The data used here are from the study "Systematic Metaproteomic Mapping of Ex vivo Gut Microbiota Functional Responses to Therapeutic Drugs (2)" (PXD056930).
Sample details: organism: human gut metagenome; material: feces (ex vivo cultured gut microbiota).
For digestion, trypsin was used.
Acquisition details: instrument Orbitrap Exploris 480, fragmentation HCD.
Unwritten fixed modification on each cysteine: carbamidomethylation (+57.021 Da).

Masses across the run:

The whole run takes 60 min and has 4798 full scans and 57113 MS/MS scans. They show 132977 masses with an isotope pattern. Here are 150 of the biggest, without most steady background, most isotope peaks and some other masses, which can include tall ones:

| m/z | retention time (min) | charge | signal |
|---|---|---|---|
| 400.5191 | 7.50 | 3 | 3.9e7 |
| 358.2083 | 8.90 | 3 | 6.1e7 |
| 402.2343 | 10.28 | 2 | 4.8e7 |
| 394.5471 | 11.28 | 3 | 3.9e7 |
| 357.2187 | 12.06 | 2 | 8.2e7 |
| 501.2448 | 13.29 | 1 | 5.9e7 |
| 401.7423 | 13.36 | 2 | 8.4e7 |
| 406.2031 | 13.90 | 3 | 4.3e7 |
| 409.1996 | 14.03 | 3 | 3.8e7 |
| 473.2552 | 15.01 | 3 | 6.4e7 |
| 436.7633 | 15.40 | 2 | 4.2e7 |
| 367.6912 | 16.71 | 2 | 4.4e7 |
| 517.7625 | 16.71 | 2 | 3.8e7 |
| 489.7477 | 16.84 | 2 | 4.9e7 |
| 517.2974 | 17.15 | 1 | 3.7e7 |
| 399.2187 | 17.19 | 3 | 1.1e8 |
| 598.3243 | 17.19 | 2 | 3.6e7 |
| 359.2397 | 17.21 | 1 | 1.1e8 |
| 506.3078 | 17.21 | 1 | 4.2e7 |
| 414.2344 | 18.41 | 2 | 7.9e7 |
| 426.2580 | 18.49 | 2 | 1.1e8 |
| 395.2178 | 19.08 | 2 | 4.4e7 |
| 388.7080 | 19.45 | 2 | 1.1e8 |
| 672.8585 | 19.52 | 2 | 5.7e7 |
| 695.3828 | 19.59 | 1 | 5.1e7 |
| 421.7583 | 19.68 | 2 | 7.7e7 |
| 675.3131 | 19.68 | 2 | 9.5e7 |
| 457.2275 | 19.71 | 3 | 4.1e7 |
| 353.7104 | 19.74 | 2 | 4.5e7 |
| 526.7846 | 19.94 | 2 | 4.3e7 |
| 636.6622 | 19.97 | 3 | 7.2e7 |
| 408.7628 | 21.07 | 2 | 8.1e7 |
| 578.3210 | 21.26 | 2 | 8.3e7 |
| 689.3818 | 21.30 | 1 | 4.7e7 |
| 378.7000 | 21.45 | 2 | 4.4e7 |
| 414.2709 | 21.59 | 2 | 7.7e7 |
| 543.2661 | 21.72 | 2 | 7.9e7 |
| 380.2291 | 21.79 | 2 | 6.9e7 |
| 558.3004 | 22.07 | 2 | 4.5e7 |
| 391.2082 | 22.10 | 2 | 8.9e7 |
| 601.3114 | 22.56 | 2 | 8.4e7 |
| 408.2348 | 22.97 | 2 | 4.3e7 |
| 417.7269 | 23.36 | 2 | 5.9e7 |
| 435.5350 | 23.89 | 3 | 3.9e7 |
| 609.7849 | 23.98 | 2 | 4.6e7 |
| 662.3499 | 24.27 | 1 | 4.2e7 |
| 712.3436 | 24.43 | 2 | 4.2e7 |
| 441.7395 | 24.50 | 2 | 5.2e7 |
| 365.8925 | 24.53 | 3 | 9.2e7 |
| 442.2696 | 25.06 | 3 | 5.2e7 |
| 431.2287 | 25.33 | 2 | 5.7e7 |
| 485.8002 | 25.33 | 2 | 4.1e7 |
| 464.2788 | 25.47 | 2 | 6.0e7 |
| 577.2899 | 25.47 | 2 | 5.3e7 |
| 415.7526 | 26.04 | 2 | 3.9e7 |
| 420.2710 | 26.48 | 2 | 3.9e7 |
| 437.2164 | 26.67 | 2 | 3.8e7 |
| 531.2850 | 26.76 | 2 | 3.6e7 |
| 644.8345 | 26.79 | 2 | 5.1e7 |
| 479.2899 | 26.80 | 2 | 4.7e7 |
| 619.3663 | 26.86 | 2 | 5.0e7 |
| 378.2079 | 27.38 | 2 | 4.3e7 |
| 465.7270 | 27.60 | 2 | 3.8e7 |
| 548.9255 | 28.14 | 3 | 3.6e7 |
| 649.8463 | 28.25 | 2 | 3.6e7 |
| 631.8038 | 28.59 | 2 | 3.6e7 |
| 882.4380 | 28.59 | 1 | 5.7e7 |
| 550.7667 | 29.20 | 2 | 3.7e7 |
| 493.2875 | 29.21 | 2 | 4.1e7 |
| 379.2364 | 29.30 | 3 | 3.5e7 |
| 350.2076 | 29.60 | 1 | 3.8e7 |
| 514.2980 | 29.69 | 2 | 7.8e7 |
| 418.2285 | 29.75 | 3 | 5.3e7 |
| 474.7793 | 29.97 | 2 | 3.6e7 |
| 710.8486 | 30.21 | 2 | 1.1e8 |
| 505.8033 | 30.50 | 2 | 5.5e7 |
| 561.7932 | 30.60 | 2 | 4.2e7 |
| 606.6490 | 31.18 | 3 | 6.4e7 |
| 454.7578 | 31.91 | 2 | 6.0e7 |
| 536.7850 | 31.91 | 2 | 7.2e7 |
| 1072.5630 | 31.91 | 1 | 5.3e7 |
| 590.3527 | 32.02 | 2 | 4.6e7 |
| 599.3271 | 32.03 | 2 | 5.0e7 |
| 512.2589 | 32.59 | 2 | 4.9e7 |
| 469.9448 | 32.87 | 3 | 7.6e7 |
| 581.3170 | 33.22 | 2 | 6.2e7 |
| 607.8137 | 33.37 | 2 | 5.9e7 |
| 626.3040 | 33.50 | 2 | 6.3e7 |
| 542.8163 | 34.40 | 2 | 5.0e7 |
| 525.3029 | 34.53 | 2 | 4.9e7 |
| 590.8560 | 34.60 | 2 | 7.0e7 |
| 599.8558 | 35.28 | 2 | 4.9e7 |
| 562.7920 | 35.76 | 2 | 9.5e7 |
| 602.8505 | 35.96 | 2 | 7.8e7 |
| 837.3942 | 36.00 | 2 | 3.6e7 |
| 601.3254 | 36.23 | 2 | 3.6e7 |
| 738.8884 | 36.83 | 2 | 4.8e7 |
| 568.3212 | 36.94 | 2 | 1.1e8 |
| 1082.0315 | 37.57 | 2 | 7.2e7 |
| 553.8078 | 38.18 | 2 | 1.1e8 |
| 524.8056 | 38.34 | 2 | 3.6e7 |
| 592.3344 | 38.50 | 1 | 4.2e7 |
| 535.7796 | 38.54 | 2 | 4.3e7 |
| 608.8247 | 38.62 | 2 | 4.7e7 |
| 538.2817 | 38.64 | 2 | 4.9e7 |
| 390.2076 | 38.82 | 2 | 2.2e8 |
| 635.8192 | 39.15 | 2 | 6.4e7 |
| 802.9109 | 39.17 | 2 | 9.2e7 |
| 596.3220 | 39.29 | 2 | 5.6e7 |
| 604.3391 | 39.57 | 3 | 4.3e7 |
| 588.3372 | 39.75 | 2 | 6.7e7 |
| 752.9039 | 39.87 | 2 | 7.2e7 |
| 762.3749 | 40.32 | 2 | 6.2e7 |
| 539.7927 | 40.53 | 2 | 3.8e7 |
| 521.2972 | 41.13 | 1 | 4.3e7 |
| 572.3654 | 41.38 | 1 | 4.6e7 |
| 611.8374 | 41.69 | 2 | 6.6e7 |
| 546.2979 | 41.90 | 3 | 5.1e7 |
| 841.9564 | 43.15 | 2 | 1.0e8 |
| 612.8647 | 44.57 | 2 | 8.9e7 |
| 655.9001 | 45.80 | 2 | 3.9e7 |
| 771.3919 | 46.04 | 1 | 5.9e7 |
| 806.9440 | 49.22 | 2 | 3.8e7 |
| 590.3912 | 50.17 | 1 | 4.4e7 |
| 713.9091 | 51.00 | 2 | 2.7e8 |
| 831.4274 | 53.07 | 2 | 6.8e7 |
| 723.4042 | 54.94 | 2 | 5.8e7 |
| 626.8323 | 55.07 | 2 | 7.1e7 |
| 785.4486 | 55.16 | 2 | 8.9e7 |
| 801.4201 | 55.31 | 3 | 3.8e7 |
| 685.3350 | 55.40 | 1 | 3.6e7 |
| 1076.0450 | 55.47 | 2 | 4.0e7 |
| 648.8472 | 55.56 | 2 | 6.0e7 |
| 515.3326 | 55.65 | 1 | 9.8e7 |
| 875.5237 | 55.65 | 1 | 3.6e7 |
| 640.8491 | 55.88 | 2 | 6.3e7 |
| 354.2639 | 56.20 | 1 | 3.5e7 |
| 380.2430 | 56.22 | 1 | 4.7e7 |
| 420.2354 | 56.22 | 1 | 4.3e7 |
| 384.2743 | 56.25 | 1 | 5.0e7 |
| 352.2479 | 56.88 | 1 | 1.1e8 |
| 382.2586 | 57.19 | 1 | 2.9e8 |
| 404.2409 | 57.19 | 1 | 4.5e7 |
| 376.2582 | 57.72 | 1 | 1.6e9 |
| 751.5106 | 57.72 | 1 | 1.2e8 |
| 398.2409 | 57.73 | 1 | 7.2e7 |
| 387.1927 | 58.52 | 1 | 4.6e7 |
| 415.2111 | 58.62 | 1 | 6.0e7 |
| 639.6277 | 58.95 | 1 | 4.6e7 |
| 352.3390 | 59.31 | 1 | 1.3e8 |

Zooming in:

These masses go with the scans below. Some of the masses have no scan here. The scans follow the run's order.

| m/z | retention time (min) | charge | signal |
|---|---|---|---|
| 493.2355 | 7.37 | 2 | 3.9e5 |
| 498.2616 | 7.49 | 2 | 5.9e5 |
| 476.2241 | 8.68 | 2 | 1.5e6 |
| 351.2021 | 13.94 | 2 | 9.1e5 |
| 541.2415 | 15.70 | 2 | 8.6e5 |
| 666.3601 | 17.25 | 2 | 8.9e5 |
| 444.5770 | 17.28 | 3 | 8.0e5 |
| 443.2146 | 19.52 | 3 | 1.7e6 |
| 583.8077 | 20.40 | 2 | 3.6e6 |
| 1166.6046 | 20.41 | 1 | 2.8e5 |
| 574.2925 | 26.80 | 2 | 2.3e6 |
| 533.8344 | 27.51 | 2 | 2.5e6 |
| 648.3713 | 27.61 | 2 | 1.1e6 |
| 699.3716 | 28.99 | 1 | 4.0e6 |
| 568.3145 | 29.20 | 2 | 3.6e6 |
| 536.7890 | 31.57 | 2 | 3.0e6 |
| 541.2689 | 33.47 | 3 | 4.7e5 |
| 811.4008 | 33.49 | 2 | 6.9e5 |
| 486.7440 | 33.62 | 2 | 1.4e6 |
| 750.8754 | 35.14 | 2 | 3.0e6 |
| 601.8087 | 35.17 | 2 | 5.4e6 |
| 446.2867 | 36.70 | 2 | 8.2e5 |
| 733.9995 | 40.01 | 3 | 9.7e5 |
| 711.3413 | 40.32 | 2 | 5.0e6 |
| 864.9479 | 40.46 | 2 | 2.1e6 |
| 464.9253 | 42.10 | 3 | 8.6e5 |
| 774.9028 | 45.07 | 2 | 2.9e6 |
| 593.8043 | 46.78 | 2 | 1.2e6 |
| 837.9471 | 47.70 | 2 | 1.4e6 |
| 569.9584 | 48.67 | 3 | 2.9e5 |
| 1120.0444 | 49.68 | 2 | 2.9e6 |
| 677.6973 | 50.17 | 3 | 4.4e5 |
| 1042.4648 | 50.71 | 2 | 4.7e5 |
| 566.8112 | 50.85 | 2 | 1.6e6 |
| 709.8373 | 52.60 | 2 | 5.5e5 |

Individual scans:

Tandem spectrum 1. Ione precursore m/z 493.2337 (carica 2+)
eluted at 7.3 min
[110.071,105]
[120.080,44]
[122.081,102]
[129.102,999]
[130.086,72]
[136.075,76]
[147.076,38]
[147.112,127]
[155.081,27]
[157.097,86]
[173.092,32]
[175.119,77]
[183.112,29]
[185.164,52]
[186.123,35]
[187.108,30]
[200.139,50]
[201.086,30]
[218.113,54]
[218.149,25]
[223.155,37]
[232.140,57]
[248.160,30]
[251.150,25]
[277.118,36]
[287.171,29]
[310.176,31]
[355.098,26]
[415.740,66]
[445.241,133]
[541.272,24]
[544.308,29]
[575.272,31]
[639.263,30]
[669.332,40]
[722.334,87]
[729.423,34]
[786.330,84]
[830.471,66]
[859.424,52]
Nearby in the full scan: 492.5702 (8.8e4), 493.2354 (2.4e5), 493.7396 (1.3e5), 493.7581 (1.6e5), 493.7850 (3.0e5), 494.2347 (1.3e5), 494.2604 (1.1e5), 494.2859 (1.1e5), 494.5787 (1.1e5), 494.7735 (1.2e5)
Ion assignments: none
Best hit: unidentified

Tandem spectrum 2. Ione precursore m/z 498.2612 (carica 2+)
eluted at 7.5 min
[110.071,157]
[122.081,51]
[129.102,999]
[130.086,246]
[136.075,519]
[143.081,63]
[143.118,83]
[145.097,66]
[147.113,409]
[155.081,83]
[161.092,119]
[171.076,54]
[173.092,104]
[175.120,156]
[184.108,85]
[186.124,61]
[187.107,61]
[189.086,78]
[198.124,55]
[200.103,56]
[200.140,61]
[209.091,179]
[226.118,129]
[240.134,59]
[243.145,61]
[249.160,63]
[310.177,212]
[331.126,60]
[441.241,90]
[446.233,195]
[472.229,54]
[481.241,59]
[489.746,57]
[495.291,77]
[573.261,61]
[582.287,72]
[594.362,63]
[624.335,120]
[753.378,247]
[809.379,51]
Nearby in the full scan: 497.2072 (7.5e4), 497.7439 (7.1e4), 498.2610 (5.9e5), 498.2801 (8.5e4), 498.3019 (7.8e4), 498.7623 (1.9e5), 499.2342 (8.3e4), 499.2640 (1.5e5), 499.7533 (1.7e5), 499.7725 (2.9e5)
Ion assignments: [(147.113, "y1"), (310.177, "y2"), (624.335, "y5"), (753.378, "y6"), (441.241, "y7^2+"), (243.145, "b2"), (573.261, "b5"), (129.102, "y1-18"), (130.086, "y1-17"), (226.118, "b2-17"), (489.746, "precursor-17^2+"), (331.126, "int. ESN"), (136.075, "imm Y")]
Best hit: NKESNIYK
Assignment confidence: strong, 95%

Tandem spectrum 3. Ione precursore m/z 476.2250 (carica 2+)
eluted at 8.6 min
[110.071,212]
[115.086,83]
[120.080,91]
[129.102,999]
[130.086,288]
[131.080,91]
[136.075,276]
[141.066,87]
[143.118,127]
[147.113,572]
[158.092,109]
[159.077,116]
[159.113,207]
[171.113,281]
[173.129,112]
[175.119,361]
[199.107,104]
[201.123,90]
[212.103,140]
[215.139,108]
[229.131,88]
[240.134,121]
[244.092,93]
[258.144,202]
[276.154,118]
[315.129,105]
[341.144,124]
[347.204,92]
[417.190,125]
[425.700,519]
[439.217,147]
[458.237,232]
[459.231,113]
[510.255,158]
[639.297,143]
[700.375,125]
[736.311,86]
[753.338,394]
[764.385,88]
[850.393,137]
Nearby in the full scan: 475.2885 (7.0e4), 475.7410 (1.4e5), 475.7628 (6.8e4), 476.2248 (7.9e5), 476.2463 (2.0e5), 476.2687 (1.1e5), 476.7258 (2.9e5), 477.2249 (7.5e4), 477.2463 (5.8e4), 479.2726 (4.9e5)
Ion assignments: [(147.113, "y1"), (276.154, "y2"), (439.217, "y3"), (510.255, "y4"), (639.297, "y5"), (753.338, "y6"), (850.393, "y7"), (425.700, "y7^2+"), (199.107, "b2"), (129.102, "y1-18"), (130.086, "y1-17"), (258.144, "y2-18"), (736.311, "y6-17"), (417.190, "y7-17^2+"), (171.113, "a2"), (212.103, "int. PN"), (244.092, "int. NE"), (315.129, "int. NEA"), (341.144, "int. PNE"), (136.075, "imm Y")]
Best hit: TPNEAYEK
Assignment confidence: very strong, 99%

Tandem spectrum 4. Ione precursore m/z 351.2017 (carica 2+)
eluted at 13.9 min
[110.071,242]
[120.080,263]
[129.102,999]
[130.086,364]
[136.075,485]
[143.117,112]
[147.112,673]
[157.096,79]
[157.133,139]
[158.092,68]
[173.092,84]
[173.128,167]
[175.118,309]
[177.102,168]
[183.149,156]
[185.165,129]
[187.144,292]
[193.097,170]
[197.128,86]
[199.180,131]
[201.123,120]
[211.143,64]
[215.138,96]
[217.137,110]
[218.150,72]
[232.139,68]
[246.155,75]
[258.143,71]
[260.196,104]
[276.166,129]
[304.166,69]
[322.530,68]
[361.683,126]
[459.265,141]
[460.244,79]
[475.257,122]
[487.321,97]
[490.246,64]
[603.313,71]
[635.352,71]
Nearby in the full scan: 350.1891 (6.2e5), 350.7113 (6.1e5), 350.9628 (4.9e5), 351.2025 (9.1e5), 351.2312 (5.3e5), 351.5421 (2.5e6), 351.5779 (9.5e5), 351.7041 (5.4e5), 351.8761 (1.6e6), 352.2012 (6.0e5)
Ion assignments: [(175.118, "y1"), (232.139, "y2"), (460.244, "y4"), (158.092, "y1-17")]
Best hit: AGIIN[Deamidated]GR
Assignment confidence: very weak, 30%

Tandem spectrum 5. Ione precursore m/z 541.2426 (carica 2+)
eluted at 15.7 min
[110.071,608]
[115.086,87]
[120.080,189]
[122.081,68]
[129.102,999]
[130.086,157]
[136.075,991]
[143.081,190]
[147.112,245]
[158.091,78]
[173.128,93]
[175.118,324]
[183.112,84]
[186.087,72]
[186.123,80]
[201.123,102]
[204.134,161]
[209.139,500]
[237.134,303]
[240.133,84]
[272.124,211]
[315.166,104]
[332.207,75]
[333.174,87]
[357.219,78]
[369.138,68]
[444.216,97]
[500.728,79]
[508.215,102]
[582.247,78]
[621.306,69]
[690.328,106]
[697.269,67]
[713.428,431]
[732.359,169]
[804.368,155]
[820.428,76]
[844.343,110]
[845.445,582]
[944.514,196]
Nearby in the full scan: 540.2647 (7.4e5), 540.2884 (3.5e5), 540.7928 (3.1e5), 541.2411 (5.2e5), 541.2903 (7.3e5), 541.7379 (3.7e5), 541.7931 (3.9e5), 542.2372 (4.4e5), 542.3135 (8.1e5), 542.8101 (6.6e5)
Ion assignments: [(147.112, "y1"), (204.134, "y2"), (333.174, "y3"), (690.328, "y6"), (804.368, "y7"), (129.102, "y1-18"), (130.086, "y1-17"), (186.123, "y2-18"), (315.166, "y3-18"), (136.075, "imm Y")]
Best hit: GGYNDEIEGK
Assignment confidence: very strong, 99%

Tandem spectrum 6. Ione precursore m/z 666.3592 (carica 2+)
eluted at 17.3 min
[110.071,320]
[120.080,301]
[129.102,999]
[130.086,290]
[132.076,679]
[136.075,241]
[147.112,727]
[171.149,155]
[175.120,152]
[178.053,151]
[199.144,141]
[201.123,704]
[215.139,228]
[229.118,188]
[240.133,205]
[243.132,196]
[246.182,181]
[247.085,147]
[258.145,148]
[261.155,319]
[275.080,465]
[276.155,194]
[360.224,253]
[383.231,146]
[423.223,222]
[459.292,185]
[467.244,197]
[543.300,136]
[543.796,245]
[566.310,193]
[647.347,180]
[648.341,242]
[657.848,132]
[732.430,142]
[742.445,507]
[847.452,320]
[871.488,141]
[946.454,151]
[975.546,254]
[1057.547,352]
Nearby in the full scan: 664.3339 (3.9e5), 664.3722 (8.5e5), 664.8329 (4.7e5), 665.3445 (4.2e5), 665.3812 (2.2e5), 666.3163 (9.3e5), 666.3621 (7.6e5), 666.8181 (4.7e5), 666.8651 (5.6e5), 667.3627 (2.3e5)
Ion assignments: [(147.112, "y1"), (246.182, "y2"), (732.430, "y7"), (847.452, "y8"), (975.546, "y9"), (229.118, "b2"), (129.102, "y1-18"), (130.086, "y1-17"), (543.300, "y10-18^2+"), (543.796, "y10-17^2+"), (201.123, "a2"), (657.848, "precursor-17^2+")]
Best hit: DIQKDGNTLTVK
Assignment confidence: very strong, 99%

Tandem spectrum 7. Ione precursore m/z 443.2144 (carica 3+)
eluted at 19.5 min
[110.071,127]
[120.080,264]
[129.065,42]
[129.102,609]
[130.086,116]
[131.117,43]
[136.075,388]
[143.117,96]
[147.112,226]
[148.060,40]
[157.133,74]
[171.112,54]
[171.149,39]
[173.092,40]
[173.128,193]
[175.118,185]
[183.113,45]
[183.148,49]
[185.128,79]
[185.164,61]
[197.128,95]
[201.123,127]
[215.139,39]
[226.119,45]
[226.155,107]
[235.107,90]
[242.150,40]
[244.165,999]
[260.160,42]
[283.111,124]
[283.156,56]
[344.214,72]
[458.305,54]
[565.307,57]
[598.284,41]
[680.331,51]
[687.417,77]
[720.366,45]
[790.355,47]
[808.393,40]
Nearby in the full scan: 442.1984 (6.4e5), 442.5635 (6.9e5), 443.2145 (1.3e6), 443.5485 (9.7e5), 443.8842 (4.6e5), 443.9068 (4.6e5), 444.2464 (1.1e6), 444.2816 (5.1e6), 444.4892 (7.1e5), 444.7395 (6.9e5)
Ion assignments: [(147.112, "y1"), (565.307, "y4"), (283.156, "y4^2+"), (680.331, "y5"), (808.393, "y6"), (129.102, "y1-18"), (130.086, "y1-17"), (226.119, "b2-18"), (120.080, "imm F")]
Best hit: KDFEQDFRDK
Assignment confidence: strong, 90%

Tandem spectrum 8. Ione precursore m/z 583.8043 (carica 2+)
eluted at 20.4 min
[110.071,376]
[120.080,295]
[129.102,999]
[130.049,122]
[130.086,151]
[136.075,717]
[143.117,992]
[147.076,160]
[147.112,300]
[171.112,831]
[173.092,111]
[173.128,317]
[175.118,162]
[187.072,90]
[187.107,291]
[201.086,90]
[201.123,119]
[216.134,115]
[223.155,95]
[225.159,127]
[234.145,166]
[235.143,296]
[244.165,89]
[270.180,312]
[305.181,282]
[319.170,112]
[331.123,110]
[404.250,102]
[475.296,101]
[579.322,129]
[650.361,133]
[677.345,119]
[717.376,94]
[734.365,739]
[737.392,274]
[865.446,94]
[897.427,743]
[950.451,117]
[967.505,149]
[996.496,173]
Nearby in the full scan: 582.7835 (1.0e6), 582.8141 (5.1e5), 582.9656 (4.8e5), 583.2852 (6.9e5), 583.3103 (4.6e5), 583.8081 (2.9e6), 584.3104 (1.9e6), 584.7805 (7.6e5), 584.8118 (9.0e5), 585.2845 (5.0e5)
Ion assignments: [(147.112, "y1"), (234.145, "y2"), (305.181, "y3"), (404.250, "y4"), (677.345, "y7"), (734.365, "y8"), (897.427, "y9"), (996.496, "y10"), (171.112, "b2"), (270.180, "b3"), (129.102, "y1-18"), (130.086, "y1-17"), (216.134, "y2-18"), (143.117, "a2"), (187.072, "int. DA"), (331.123, "int. GSDA"), (136.075, "imm Y")]
Best hit: GIVYGSDAVASK
Assignment confidence: very strong, 99%

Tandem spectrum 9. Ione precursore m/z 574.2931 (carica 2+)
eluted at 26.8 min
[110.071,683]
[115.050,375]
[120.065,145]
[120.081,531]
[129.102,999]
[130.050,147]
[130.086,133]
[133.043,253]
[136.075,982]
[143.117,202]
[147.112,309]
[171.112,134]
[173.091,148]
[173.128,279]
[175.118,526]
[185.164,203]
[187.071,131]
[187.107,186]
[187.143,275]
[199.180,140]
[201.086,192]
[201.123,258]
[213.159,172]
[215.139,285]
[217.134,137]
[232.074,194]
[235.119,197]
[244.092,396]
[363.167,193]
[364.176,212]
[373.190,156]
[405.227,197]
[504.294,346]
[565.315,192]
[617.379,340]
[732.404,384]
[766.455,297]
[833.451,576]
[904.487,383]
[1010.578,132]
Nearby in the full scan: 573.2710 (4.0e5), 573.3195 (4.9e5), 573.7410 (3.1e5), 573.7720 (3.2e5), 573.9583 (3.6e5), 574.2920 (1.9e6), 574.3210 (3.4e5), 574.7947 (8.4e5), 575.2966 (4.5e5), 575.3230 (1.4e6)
Ion assignments: [(175.118, "y1"), (405.227, "y3"), (504.294, "y4"), (617.379, "y5"), (732.404, "y6"), (833.451, "y7"), (904.487, "y8"), (115.050, "b2"), (244.092, "b3")]
Best hit: GGEATDIVVMR
Assignment confidence: weak, 50%
Close rivals: GGEATDLVVMR, weak, 50%
The sequence fits with Ile and with Leu.

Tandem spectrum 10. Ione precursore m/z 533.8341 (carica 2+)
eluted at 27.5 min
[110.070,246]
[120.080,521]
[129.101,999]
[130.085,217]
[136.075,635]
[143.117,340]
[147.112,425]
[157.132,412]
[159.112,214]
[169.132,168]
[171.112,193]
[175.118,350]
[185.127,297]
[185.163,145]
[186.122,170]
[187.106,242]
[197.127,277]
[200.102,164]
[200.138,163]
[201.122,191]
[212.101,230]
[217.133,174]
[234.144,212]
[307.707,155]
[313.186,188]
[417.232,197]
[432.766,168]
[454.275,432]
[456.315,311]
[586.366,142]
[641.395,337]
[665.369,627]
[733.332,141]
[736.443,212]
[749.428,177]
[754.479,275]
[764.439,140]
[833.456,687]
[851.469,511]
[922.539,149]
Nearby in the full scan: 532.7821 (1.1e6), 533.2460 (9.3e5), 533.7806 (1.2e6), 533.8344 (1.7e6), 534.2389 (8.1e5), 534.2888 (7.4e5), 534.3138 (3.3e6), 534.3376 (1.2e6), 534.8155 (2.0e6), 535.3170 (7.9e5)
Ion assignments: [(147.112, "y1"), (456.315, "y4"), (641.395, "y6"), (754.479, "y7"), (185.127, "b2"), (313.186, "b3"), (129.101, "y1-18"), (130.085, "y1-17"), (157.132, "a2")]
Best hit: LAQIANPVIK
Assignment confidence: very strong, 99%

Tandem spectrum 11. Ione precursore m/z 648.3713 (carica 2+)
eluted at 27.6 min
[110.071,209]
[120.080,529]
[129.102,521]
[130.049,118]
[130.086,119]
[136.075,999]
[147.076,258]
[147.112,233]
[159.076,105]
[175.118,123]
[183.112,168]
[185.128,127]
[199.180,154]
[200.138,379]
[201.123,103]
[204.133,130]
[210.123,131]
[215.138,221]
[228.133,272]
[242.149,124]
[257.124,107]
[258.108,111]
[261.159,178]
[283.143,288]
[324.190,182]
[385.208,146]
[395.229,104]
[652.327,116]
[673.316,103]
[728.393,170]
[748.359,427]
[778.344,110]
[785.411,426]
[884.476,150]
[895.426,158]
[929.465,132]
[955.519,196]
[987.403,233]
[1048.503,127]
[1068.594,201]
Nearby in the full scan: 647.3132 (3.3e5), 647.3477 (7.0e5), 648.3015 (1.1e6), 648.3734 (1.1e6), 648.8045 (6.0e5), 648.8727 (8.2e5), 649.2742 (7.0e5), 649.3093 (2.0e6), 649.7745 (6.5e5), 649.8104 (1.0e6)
Ion assignments: [(147.112, "y1"), (204.133, "y2"), (728.393, "y8"), (785.411, "y9"), (884.476, "y10"), (955.519, "y11"), (1068.594, "y12"), (228.133, "b2"), (129.102, "y1-18"), (130.086, "y1-17"), (210.123, "b2-18"), (324.190, "b3-17"), (395.229, "b4-17"), (200.138, "a2")]
Best hit: QVIAVGPGGVVDGK
Assignment confidence: very strong, 99%

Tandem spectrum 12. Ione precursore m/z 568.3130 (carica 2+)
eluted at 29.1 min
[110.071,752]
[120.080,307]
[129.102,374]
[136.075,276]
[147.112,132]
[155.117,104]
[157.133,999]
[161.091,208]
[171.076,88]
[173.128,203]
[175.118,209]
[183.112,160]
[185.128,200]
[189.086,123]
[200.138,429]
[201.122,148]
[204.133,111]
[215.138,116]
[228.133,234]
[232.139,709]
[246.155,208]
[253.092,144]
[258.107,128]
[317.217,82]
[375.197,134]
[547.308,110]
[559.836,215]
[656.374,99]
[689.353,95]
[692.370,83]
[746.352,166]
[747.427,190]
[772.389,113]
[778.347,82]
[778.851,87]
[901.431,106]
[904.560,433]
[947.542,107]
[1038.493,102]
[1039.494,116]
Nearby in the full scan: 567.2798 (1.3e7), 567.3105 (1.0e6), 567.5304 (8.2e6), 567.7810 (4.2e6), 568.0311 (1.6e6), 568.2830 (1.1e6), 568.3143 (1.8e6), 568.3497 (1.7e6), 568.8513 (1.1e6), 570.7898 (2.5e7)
Ion assignments: [(147.112, "y1"), (204.133, "y2"), (317.217, "y3"), (547.308, "y5"), (747.427, "y7"), (947.542, "y9"), (189.086, "b2"), (129.102, "y1-18"), (171.076, "b2-18"), (258.107, "b3-18"), (161.091, "a2")]
Best hit: TSSLSITEIGK
Assignment confidence: strong, 90%

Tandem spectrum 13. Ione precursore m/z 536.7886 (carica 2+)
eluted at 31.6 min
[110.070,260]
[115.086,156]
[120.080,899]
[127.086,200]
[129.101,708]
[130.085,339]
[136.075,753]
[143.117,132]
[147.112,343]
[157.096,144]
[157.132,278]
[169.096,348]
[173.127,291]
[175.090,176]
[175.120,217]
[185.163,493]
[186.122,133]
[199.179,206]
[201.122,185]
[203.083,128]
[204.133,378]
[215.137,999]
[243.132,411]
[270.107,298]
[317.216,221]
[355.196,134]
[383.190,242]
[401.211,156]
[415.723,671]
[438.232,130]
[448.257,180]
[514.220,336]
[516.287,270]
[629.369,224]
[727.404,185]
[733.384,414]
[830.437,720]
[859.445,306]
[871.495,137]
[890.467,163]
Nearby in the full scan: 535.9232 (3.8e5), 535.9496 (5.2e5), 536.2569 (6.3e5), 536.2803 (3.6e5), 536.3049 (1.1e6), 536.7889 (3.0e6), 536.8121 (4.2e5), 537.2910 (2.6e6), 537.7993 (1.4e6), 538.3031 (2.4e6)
Ion assignments: [(147.112, "y1"), (204.133, "y2"), (317.216, "y3"), (448.257, "y4"), (733.384, "y7"), (830.437, "y8"), (415.723, "y8^2+"), (243.132, "b2"), (129.101, "y1-18"), (130.085, "y1-17"), (186.122, "y2-18"), (215.137, "a2"), (270.107, "int. PGD"), (383.190, "int. PGDI")]
Best hit: IEPGDIMIGK
Assignment confidence: very strong, 99%

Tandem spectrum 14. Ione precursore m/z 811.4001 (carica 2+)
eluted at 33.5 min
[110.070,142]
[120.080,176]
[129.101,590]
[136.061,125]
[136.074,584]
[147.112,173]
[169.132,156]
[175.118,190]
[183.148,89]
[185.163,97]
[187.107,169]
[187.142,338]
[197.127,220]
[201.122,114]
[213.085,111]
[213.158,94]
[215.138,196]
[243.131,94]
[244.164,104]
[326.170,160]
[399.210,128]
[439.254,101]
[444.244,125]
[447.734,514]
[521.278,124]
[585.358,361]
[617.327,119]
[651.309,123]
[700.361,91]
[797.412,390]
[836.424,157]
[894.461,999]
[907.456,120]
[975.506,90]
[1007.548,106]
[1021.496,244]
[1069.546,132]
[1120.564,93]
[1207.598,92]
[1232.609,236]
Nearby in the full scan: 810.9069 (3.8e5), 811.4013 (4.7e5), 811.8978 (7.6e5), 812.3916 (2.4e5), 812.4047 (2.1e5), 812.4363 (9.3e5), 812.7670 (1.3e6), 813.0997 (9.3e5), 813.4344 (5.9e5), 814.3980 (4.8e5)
Ion assignments: [(175.118, "y1"), (521.278, "y5"), (836.424, "y8"), (907.456, "y9"), (1021.496, "y10"), (1120.564, "y11"), (1207.598, "y12"), (120.080, "imm F")]
Best hit: LGDESVNASIDGAAFR
Assignment confidence: strong, 90%

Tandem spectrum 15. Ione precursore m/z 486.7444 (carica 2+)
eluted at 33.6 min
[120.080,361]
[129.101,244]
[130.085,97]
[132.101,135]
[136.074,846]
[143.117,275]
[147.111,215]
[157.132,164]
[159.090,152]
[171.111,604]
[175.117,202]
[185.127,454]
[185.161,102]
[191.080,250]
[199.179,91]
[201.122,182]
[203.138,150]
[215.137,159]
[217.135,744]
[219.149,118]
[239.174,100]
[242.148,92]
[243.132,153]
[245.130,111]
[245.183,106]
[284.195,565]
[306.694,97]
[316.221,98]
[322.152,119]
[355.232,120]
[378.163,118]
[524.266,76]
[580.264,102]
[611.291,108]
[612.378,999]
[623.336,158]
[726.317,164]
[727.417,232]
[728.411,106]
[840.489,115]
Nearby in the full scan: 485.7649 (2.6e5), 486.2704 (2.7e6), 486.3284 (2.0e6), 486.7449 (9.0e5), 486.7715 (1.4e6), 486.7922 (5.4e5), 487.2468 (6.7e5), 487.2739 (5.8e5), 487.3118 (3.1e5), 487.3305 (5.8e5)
Ion assignments: [(147.111, "y1"), (524.266, "y4"), (623.336, "y5"), (129.101, "y1-18"), (130.085, "y1-17"), (322.152, "a2"), (136.074, "imm Y"), (159.090, "imm W")]
Best hit: YWVDYVK
Assignment confidence: moderate, 65%

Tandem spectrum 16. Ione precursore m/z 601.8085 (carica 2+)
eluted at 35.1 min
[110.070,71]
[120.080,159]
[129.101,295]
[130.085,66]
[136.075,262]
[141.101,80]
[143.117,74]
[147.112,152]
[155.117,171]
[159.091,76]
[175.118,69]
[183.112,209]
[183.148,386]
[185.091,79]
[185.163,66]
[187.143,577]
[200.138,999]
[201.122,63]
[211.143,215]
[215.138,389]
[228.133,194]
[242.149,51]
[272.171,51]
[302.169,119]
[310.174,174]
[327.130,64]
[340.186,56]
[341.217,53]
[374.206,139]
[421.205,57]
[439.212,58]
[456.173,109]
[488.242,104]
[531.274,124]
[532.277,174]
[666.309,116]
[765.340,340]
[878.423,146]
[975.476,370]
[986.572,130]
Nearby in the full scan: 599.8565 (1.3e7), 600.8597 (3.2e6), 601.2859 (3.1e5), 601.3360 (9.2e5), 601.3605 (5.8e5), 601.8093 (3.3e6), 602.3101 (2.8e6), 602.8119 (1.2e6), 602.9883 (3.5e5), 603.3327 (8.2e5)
Ion assignments: [(147.112, "y1"), (310.174, "y2"), (439.212, "y3"), (765.340, "y5"), (878.423, "y6"), (975.476, "y7"), (488.242, "y7^2+"), (228.133, "b2"), (129.101, "y1-18"), (130.085, "y1-17"), (421.205, "y3-18"), (200.138, "a2"), (183.148, "int. LP-28"), (211.143, "int. LP"), (327.130, "int. YY"), (374.206, "int. PIY"), (456.173, "int. YYE"), (666.309, "int. PIYYE"), (136.075, "imm Y")]
Best hit: NLPIYYEYK
Assignment confidence: very strong, 99%

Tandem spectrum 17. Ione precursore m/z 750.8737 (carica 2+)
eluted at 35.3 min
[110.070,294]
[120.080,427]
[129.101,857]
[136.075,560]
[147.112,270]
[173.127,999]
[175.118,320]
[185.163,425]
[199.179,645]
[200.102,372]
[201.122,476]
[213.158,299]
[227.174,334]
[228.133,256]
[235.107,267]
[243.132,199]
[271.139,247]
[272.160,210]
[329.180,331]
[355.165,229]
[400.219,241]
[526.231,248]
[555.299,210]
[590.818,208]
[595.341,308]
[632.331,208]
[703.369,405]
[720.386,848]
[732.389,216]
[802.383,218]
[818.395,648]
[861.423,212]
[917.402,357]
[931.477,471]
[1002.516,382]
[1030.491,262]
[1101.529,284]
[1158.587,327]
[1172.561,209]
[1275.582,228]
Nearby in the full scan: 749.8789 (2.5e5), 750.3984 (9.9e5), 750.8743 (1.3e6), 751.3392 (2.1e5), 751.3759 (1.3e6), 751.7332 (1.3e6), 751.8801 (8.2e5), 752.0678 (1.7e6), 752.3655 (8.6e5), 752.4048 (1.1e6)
Ion assignments: [(355.165, "y3"), (526.231, "y5"), (802.383, "y7"), (917.402, "y8"), (1030.491, "y9"), (1101.529, "y10"), (1172.561, "y11"), (201.122, "b2"), (329.180, "b3"), (400.219, "b4"), (200.102, "y2-18"), (173.127, "a2"), (271.139, "int. QAA"), (110.070, "imm H"), (136.075, "imm Y")]
Best hit: TVQAAIDYINGHQA
Assignment confidence: very strong, 99%

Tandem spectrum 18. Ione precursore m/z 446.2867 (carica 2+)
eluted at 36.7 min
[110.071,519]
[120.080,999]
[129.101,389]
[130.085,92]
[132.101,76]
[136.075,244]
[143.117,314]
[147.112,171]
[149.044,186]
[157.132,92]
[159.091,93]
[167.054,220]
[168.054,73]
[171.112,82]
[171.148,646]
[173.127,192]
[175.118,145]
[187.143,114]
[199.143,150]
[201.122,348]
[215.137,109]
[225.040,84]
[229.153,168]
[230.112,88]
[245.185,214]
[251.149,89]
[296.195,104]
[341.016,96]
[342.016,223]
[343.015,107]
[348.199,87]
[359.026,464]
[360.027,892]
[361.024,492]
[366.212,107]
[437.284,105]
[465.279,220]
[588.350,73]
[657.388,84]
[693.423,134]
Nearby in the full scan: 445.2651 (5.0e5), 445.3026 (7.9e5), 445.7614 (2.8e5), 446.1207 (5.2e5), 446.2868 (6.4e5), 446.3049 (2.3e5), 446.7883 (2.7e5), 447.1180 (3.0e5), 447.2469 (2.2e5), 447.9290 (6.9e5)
Ion assignments: [(132.101, "y1"), (229.153, "y2"), (366.212, "y3"), (693.423, "y6"), (199.143, "b2"), (348.199, "y3-18"), (171.148, "a2"), (437.284, "precursor-18^2+"), (465.279, "int. TLIH"), (110.071, "imm H")]
Best hit: VVTLIHPI
Assignment confidence: weak, 50%

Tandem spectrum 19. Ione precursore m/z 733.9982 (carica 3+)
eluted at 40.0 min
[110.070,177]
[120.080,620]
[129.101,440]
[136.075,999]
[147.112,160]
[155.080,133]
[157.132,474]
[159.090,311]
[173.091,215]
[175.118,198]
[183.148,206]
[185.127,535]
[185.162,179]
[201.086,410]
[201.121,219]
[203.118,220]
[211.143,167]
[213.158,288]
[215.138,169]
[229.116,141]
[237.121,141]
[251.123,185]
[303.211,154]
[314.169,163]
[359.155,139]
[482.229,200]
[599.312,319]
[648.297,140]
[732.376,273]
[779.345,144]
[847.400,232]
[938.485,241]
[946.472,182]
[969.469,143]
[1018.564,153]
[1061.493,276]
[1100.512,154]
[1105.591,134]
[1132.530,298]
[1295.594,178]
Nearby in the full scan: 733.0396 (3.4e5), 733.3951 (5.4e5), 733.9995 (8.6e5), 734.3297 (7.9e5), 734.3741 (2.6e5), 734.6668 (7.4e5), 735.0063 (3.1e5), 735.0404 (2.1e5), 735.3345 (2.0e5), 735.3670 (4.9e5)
Ion assignments: [(175.118, "y1"), (482.229, "y4"), (732.376, "y6"), (847.400, "y7"), (946.472, "y8"), (1061.493, "y9"), (1132.530, "y10"), (1295.594, "y11"), (648.297, "y11^2+"), (779.345, "y13^2+"), (185.127, "b2"), (314.169, "b3"), (157.132, "a2"), (173.091, "int. AE-28"), (201.086, "int. AE"), (110.070, "imm H"), (120.080, "imm F"), (136.075, "imm Y")]
Best hit: IAEAEEFDYADVDHLGSYR
Assignment confidence: very strong, 99%
Looks chimeric with: GQYGHVVIDMYPLEPGSNPK, 3+, precursor 734.36. Ions: y1 147.112, y6 599.312, y9 938.485, b9 969.469, b10 1100.512

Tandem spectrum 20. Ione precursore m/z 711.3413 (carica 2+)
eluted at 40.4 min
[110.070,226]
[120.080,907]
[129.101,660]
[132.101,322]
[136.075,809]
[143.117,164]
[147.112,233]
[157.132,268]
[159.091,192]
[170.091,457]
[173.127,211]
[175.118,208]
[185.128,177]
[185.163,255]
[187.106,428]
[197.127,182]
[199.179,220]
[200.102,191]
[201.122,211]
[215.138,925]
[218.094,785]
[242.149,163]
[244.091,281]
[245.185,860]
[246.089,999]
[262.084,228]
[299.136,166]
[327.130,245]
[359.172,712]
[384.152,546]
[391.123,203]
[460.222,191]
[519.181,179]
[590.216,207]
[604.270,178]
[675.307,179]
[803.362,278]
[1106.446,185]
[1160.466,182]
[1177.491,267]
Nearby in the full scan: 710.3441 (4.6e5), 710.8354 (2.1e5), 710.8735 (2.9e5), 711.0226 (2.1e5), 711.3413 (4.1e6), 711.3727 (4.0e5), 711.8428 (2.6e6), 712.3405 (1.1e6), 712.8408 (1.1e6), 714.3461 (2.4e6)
Ion assignments: [(132.101, "y1"), (245.185, "y2"), (262.084, "b2"), (604.270, "b6"), (675.307, "b7"), (803.362, "b8"), (1106.446, "b11"), (1177.491, "b12"), (1160.466, "b12-17")]
Best hit: NM[Oxidation]ITGAAQMDGAIL
Assignment confidence: moderate, 80%
Close rivals: NMITGAAQM[Oxidation]DGAIL, very weak, 20%
The site of the modification is ambiguous.

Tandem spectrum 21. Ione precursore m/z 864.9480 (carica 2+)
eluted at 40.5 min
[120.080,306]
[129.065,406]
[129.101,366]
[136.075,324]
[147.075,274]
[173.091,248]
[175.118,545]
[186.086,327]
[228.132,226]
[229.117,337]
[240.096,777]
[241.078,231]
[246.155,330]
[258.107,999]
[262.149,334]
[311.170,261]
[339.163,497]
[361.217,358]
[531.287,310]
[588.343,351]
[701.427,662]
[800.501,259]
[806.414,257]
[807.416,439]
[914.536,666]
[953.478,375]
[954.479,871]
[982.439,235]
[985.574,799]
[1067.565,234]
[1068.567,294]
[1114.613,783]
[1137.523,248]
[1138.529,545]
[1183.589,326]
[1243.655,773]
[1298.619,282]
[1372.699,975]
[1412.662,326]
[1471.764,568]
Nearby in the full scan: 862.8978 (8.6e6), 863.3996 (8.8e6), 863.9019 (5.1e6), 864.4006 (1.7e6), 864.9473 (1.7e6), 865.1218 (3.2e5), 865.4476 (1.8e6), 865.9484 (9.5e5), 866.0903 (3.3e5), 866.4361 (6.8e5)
Ion assignments: [(175.118, "y1"), (262.149, "y2"), (361.217, "y3"), (588.343, "y5"), (701.427, "y6"), (800.501, "y7"), (914.536, "y8"), (985.574, "y9"), (1114.613, "y10"), (1243.655, "y11"), (1372.699, "y12"), (1471.764, "y13"), (258.107, "b2"), (240.096, "b2-18"), (241.078, "b2-17"), (339.163, "b3-18"), (186.086, "int. AN"), (228.132, "int. QV"), (229.117, "int. VE")]
Best hit: EQVEEEANVLNIVSR
Assignment confidence: strong, 90%

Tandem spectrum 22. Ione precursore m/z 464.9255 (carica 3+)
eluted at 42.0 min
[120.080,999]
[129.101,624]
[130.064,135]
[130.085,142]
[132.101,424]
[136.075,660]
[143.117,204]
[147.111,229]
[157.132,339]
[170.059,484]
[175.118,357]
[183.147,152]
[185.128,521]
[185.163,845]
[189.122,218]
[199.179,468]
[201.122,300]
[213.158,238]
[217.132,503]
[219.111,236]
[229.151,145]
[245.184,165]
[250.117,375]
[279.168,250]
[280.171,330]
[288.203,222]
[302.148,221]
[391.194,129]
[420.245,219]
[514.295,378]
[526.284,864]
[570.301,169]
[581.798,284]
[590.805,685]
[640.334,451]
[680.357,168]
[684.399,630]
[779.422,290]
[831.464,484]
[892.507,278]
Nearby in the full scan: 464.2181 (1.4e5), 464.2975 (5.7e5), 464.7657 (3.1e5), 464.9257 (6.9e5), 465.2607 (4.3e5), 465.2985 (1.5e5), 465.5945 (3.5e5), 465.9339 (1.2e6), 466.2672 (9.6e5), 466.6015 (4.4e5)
Ion assignments: [(175.118, "y1"), (570.301, "y4"), (420.245, "y6^2+"), (526.284, "y8^2+"), (590.805, "y9^2+"), (640.334, "y10^2+"), (213.158, "b2"), (581.798, "y9-18^2+"), (185.163, "a2"), (120.080, "imm F")]
Best hit: LVEPDRIFTFR
Assignment confidence: very strong, 99%

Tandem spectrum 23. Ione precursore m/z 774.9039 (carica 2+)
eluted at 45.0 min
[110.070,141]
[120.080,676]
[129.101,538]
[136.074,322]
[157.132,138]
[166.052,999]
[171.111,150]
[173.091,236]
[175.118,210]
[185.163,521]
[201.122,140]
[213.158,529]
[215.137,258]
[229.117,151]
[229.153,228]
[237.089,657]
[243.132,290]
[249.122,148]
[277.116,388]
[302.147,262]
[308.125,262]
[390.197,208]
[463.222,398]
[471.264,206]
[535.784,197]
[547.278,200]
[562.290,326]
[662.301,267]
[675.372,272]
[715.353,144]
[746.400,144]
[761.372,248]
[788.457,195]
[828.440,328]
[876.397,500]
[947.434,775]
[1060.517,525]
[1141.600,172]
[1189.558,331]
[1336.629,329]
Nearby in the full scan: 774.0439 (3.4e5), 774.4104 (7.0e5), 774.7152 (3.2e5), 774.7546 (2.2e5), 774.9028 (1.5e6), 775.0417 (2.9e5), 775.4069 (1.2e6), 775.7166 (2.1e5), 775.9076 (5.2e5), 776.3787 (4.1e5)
Ion assignments: [(175.118, "y1"), (547.278, "y5"), (662.301, "y6"), (761.372, "y7"), (876.397, "y8"), (947.434, "y9"), (1060.517, "y10"), (1189.558, "y11"), (1336.629, "y12"), (213.158, "b2"), (185.163, "a2"), (173.091, "int. AT"), (215.137, "int. EL-28"), (243.132, "int. EL"), (249.122, "int. FE-28"), (277.116, "int. FE"), (390.197, "int. LFE"), (120.080, "imm F")]
Best hit: VLFELADVDEATAR
Assignment confidence: very strong, 99%

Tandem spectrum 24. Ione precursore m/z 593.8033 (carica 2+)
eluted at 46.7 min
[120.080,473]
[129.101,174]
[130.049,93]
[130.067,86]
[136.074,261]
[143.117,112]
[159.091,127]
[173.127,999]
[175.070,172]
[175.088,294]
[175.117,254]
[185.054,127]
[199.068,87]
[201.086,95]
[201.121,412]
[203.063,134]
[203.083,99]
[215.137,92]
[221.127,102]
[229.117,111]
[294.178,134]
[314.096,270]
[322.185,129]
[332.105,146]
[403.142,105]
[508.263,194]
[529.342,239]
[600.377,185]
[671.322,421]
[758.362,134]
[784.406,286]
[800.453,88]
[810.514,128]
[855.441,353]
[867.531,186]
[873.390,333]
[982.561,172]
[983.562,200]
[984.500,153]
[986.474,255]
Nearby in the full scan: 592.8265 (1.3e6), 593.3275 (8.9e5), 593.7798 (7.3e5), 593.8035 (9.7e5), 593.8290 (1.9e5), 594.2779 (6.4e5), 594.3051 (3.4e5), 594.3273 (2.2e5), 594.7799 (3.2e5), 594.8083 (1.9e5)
Ion assignments: [(294.178, "y2"), (758.362, "y6"), (873.390, "y7"), (986.474, "y8"), (201.121, "b2"), (129.101, "y1-18"), (173.127, "a2"), (120.080, "imm F")]
Best hit: SLIDTFSEFK
Assignment confidence: moderate, 80%

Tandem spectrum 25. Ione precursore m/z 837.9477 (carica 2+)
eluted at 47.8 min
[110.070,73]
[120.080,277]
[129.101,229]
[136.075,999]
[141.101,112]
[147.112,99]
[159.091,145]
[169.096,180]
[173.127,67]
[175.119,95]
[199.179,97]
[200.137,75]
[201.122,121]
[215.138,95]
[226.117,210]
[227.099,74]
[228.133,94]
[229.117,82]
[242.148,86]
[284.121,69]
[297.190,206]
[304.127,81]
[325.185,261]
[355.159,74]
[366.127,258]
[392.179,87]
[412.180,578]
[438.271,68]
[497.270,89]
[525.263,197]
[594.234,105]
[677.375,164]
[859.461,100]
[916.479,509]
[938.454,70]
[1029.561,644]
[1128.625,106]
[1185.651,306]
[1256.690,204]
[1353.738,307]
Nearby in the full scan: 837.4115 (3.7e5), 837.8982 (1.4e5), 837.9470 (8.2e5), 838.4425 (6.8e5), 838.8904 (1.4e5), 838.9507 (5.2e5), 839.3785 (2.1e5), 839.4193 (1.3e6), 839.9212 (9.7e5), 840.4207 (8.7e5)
Ion assignments: [(175.119, "y1"), (859.461, "y7"), (916.479, "y8"), (1029.561, "y9"), (1128.625, "y10"), (1185.651, "y11"), (1256.690, "y12"), (1353.738, "y13"), (677.375, "y13^2+"), (304.127, "b3-18"), (141.101, "int. PA-28"), (169.096, "int. PA"), (200.137, "int. NL-28"), (215.138, "int. TL"), (226.117, "int. PAG"), (228.133, "int. NL"), (325.185, "int. PAGV"), (438.271, "int. PAGVI"), (136.075, "imm Y")]
Best hit: ASYPAGVIGNTLENLR
Assignment confidence: very strong, 99%

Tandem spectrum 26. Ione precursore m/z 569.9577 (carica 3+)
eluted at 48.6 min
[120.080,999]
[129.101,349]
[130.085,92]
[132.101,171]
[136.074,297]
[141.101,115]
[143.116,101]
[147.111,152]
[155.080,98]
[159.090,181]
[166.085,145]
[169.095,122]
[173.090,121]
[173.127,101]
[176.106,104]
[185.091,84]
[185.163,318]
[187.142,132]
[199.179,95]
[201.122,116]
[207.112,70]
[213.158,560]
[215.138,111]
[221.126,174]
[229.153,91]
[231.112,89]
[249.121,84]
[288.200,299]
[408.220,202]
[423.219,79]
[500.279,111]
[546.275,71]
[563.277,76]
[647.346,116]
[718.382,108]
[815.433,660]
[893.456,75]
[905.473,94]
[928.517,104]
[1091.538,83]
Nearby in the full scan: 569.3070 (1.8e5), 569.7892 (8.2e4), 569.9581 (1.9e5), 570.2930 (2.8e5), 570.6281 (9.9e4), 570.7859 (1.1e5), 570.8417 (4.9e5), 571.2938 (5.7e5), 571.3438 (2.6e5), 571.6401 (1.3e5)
Ion assignments: [(147.111, "y1"), (563.277, "y5"), (905.473, "y8"), (1091.538, "y9"), (546.275, "y9^2+"), (129.101, "y1-18"), (130.085, "y1-17"), (229.153, "y2-17"), (173.090, "a2"), (159.090, "imm W")]
Best hit: EATTTLWDKVMEGVK
Assignment confidence: strong, 85%

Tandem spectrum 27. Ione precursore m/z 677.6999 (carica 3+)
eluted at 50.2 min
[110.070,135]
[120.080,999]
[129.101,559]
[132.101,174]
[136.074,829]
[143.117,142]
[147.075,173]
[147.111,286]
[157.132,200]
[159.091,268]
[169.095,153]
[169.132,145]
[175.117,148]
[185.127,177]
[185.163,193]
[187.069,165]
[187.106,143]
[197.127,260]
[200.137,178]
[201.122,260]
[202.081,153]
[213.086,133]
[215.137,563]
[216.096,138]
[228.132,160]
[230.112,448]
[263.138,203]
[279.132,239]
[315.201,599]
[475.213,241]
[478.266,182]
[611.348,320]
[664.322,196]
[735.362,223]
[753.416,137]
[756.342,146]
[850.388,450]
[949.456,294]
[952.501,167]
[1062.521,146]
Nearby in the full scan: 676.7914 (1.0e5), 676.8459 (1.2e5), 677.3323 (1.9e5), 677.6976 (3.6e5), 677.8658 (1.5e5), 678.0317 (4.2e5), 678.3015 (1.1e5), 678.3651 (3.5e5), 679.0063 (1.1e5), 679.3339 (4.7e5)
Ion assignments: [(147.111, "y1"), (315.201, "y3"), (478.266, "y4"), (664.322, "y6"), (735.362, "y7"), (850.388, "y8"), (949.456, "y9"), (216.096, "b2"), (129.101, "y1-18"), (200.137, "y2-18"), (201.122, "y2-17"), (753.416, "b7-17"), (952.501, "b9-17"), (136.074, "imm Y")]
Best hit: QSVVDKIQALVDAGEYPAK
Assignment confidence: strong, 90%

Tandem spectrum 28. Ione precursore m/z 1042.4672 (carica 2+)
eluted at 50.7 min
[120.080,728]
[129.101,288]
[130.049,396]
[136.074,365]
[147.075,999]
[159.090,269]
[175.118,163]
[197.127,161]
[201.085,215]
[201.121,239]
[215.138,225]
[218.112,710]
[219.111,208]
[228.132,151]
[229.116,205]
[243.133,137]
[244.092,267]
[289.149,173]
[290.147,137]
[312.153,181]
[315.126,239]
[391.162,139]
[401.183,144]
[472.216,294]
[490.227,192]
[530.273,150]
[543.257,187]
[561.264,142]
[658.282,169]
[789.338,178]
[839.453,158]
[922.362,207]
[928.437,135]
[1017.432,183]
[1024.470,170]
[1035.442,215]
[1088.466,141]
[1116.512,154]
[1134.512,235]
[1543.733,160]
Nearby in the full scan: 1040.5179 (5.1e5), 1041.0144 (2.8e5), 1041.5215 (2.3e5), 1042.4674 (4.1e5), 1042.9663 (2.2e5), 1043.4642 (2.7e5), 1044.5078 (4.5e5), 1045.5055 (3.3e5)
Ion assignments: [(147.075, "y1"), (218.112, "y2"), (289.149, "y3"), (391.162, "b4"), (490.227, "b5"), (561.264, "b6"), (922.362, "b9"), (1035.442, "b10"), (1134.512, "b11"), (130.049, "y1-17"), (201.085, "y2-17"), (472.216, "b5-18"), (543.257, "b6-18"), (658.282, "b7-18"), (1017.432, "b10-18"), (1116.512, "b11-18"), (201.121, "int. TV"), (219.111, "int. AF"), (229.116, "int. DL"), (244.092, "int. NE"), (290.147, "int. AFA"), (315.126, "int. EAN"), (120.080, "imm F")]
Best hit: TGMTVADMDLVEANEAFAAQ
Assignment confidence: strong, 90%

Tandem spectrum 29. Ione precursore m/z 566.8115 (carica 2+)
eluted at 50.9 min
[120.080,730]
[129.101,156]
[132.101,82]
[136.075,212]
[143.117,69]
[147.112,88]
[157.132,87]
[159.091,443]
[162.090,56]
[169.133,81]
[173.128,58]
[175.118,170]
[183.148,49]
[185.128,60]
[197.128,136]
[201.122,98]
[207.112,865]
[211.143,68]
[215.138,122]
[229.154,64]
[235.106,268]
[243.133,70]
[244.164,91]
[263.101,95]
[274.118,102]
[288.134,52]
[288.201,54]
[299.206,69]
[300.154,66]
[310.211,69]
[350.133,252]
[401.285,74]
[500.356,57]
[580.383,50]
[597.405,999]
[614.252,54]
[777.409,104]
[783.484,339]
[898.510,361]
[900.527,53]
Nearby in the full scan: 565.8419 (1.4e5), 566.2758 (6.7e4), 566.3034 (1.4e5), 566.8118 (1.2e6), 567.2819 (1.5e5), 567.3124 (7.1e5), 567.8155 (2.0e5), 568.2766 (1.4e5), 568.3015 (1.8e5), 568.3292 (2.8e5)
Ion assignments: [(175.118, "y1"), (288.201, "y2"), (401.285, "y3"), (500.356, "y4"), (597.405, "y5"), (299.206, "y5^2+"), (783.484, "y6"), (898.510, "y7"), (235.106, "b2"), (350.133, "b3"), (580.383, "y5-17"), (207.112, "a2"), (169.133, "int. PV-28"), (197.128, "int. PV"), (263.101, "int. FD"), (310.211, "int. PVI"), (120.080, "imm F"), (159.091, "imm W")]
Best hit: SFDWPVIIR
Assignment confidence: very strong, 99%

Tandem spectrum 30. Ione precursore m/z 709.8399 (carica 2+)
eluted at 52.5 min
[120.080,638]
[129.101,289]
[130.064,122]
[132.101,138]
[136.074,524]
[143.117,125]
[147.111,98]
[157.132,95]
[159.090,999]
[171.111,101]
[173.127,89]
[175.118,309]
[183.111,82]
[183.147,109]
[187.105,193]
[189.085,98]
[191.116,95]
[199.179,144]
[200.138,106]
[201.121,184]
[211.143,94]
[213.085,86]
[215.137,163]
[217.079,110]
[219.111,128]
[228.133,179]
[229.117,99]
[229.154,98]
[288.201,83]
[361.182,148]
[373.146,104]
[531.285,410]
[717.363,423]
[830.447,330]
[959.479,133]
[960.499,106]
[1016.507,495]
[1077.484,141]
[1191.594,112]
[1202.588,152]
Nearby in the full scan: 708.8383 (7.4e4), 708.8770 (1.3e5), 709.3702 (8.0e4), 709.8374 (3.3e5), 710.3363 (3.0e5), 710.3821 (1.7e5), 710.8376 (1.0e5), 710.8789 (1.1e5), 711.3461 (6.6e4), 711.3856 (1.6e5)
Ion assignments: [(175.118, "y1"), (361.182, "y3"), (531.285, "y5"), (717.363, "y6"), (830.447, "y7"), (1016.507, "y9"), (1202.588, "y10"), (217.079, "b2"), (189.085, "a2"), (143.117, "int. GI-28"), (171.111, "int. GI"), (373.146, "int. WGE"), (159.090, "imm W")]
Best hit: TDWGELWGIADR
Assignment confidence: very strong, 99%

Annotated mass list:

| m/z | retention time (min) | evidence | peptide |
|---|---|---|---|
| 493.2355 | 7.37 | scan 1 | unassigned |
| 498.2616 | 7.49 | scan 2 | NKESNIYK |
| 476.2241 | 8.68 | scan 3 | TPNEAYEK |
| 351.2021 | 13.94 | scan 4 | AGIIN[Deamidated]GR (only a guess) |
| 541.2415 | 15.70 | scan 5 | GGYNDEIEGK |
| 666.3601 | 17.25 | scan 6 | DIQKDGNTLTVK |
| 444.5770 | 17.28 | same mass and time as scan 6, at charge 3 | DIQKDGNTLTVK |
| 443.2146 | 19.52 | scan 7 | KDFEQDFRDK |
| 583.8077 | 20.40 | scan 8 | GIVYGSDAVASK |
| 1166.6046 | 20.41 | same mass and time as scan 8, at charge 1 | GIVYGSDAVASK |
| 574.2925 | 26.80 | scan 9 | GGEATDIVVMR (I or L uncertain) |
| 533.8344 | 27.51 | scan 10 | LAQIANPVIK |
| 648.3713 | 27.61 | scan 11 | QVIAVGPGGVVDGK |
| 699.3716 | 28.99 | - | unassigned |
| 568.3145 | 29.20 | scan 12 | TSSLSITEIGK |
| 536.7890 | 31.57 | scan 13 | IEPGDIMIGK |
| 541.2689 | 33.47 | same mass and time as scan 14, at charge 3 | LGDESVNASIDGAAFR |
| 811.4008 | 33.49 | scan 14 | LGDESVNASIDGAAFR |
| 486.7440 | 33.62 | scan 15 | YWVDYVK (uncertain) |
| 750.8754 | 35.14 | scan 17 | TVQAAIDYINGHQA |
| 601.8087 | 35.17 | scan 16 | NLPIYYEYK |
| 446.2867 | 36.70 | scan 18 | VVTLIHPI (only a guess) |
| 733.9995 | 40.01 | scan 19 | IAEAEEFDYADVDHLGSYR |
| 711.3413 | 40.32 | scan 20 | NM[Oxidation]ITGAAQMDGAIL (site uncertain) |
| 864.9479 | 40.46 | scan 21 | EQVEEEANVLNIVSR |
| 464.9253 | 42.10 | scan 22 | LVEPDRIFTFR |
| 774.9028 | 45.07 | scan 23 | VLFELADVDEATAR |
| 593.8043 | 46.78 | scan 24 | SLIDTFSEFK (uncertain) |
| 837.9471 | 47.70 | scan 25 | ASYPAGVIGNTLENLR |
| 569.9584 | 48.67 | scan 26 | EATTTLWDKVMEGVK |
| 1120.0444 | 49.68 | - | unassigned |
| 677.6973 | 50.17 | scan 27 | QSVVDKIQALVDAGEYPAK |
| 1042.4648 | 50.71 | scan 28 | TGMTVADMDLVEANEAFAAQ |
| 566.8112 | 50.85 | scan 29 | SFDWPVIIR |
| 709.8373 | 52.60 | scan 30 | TDWGELWGIADR |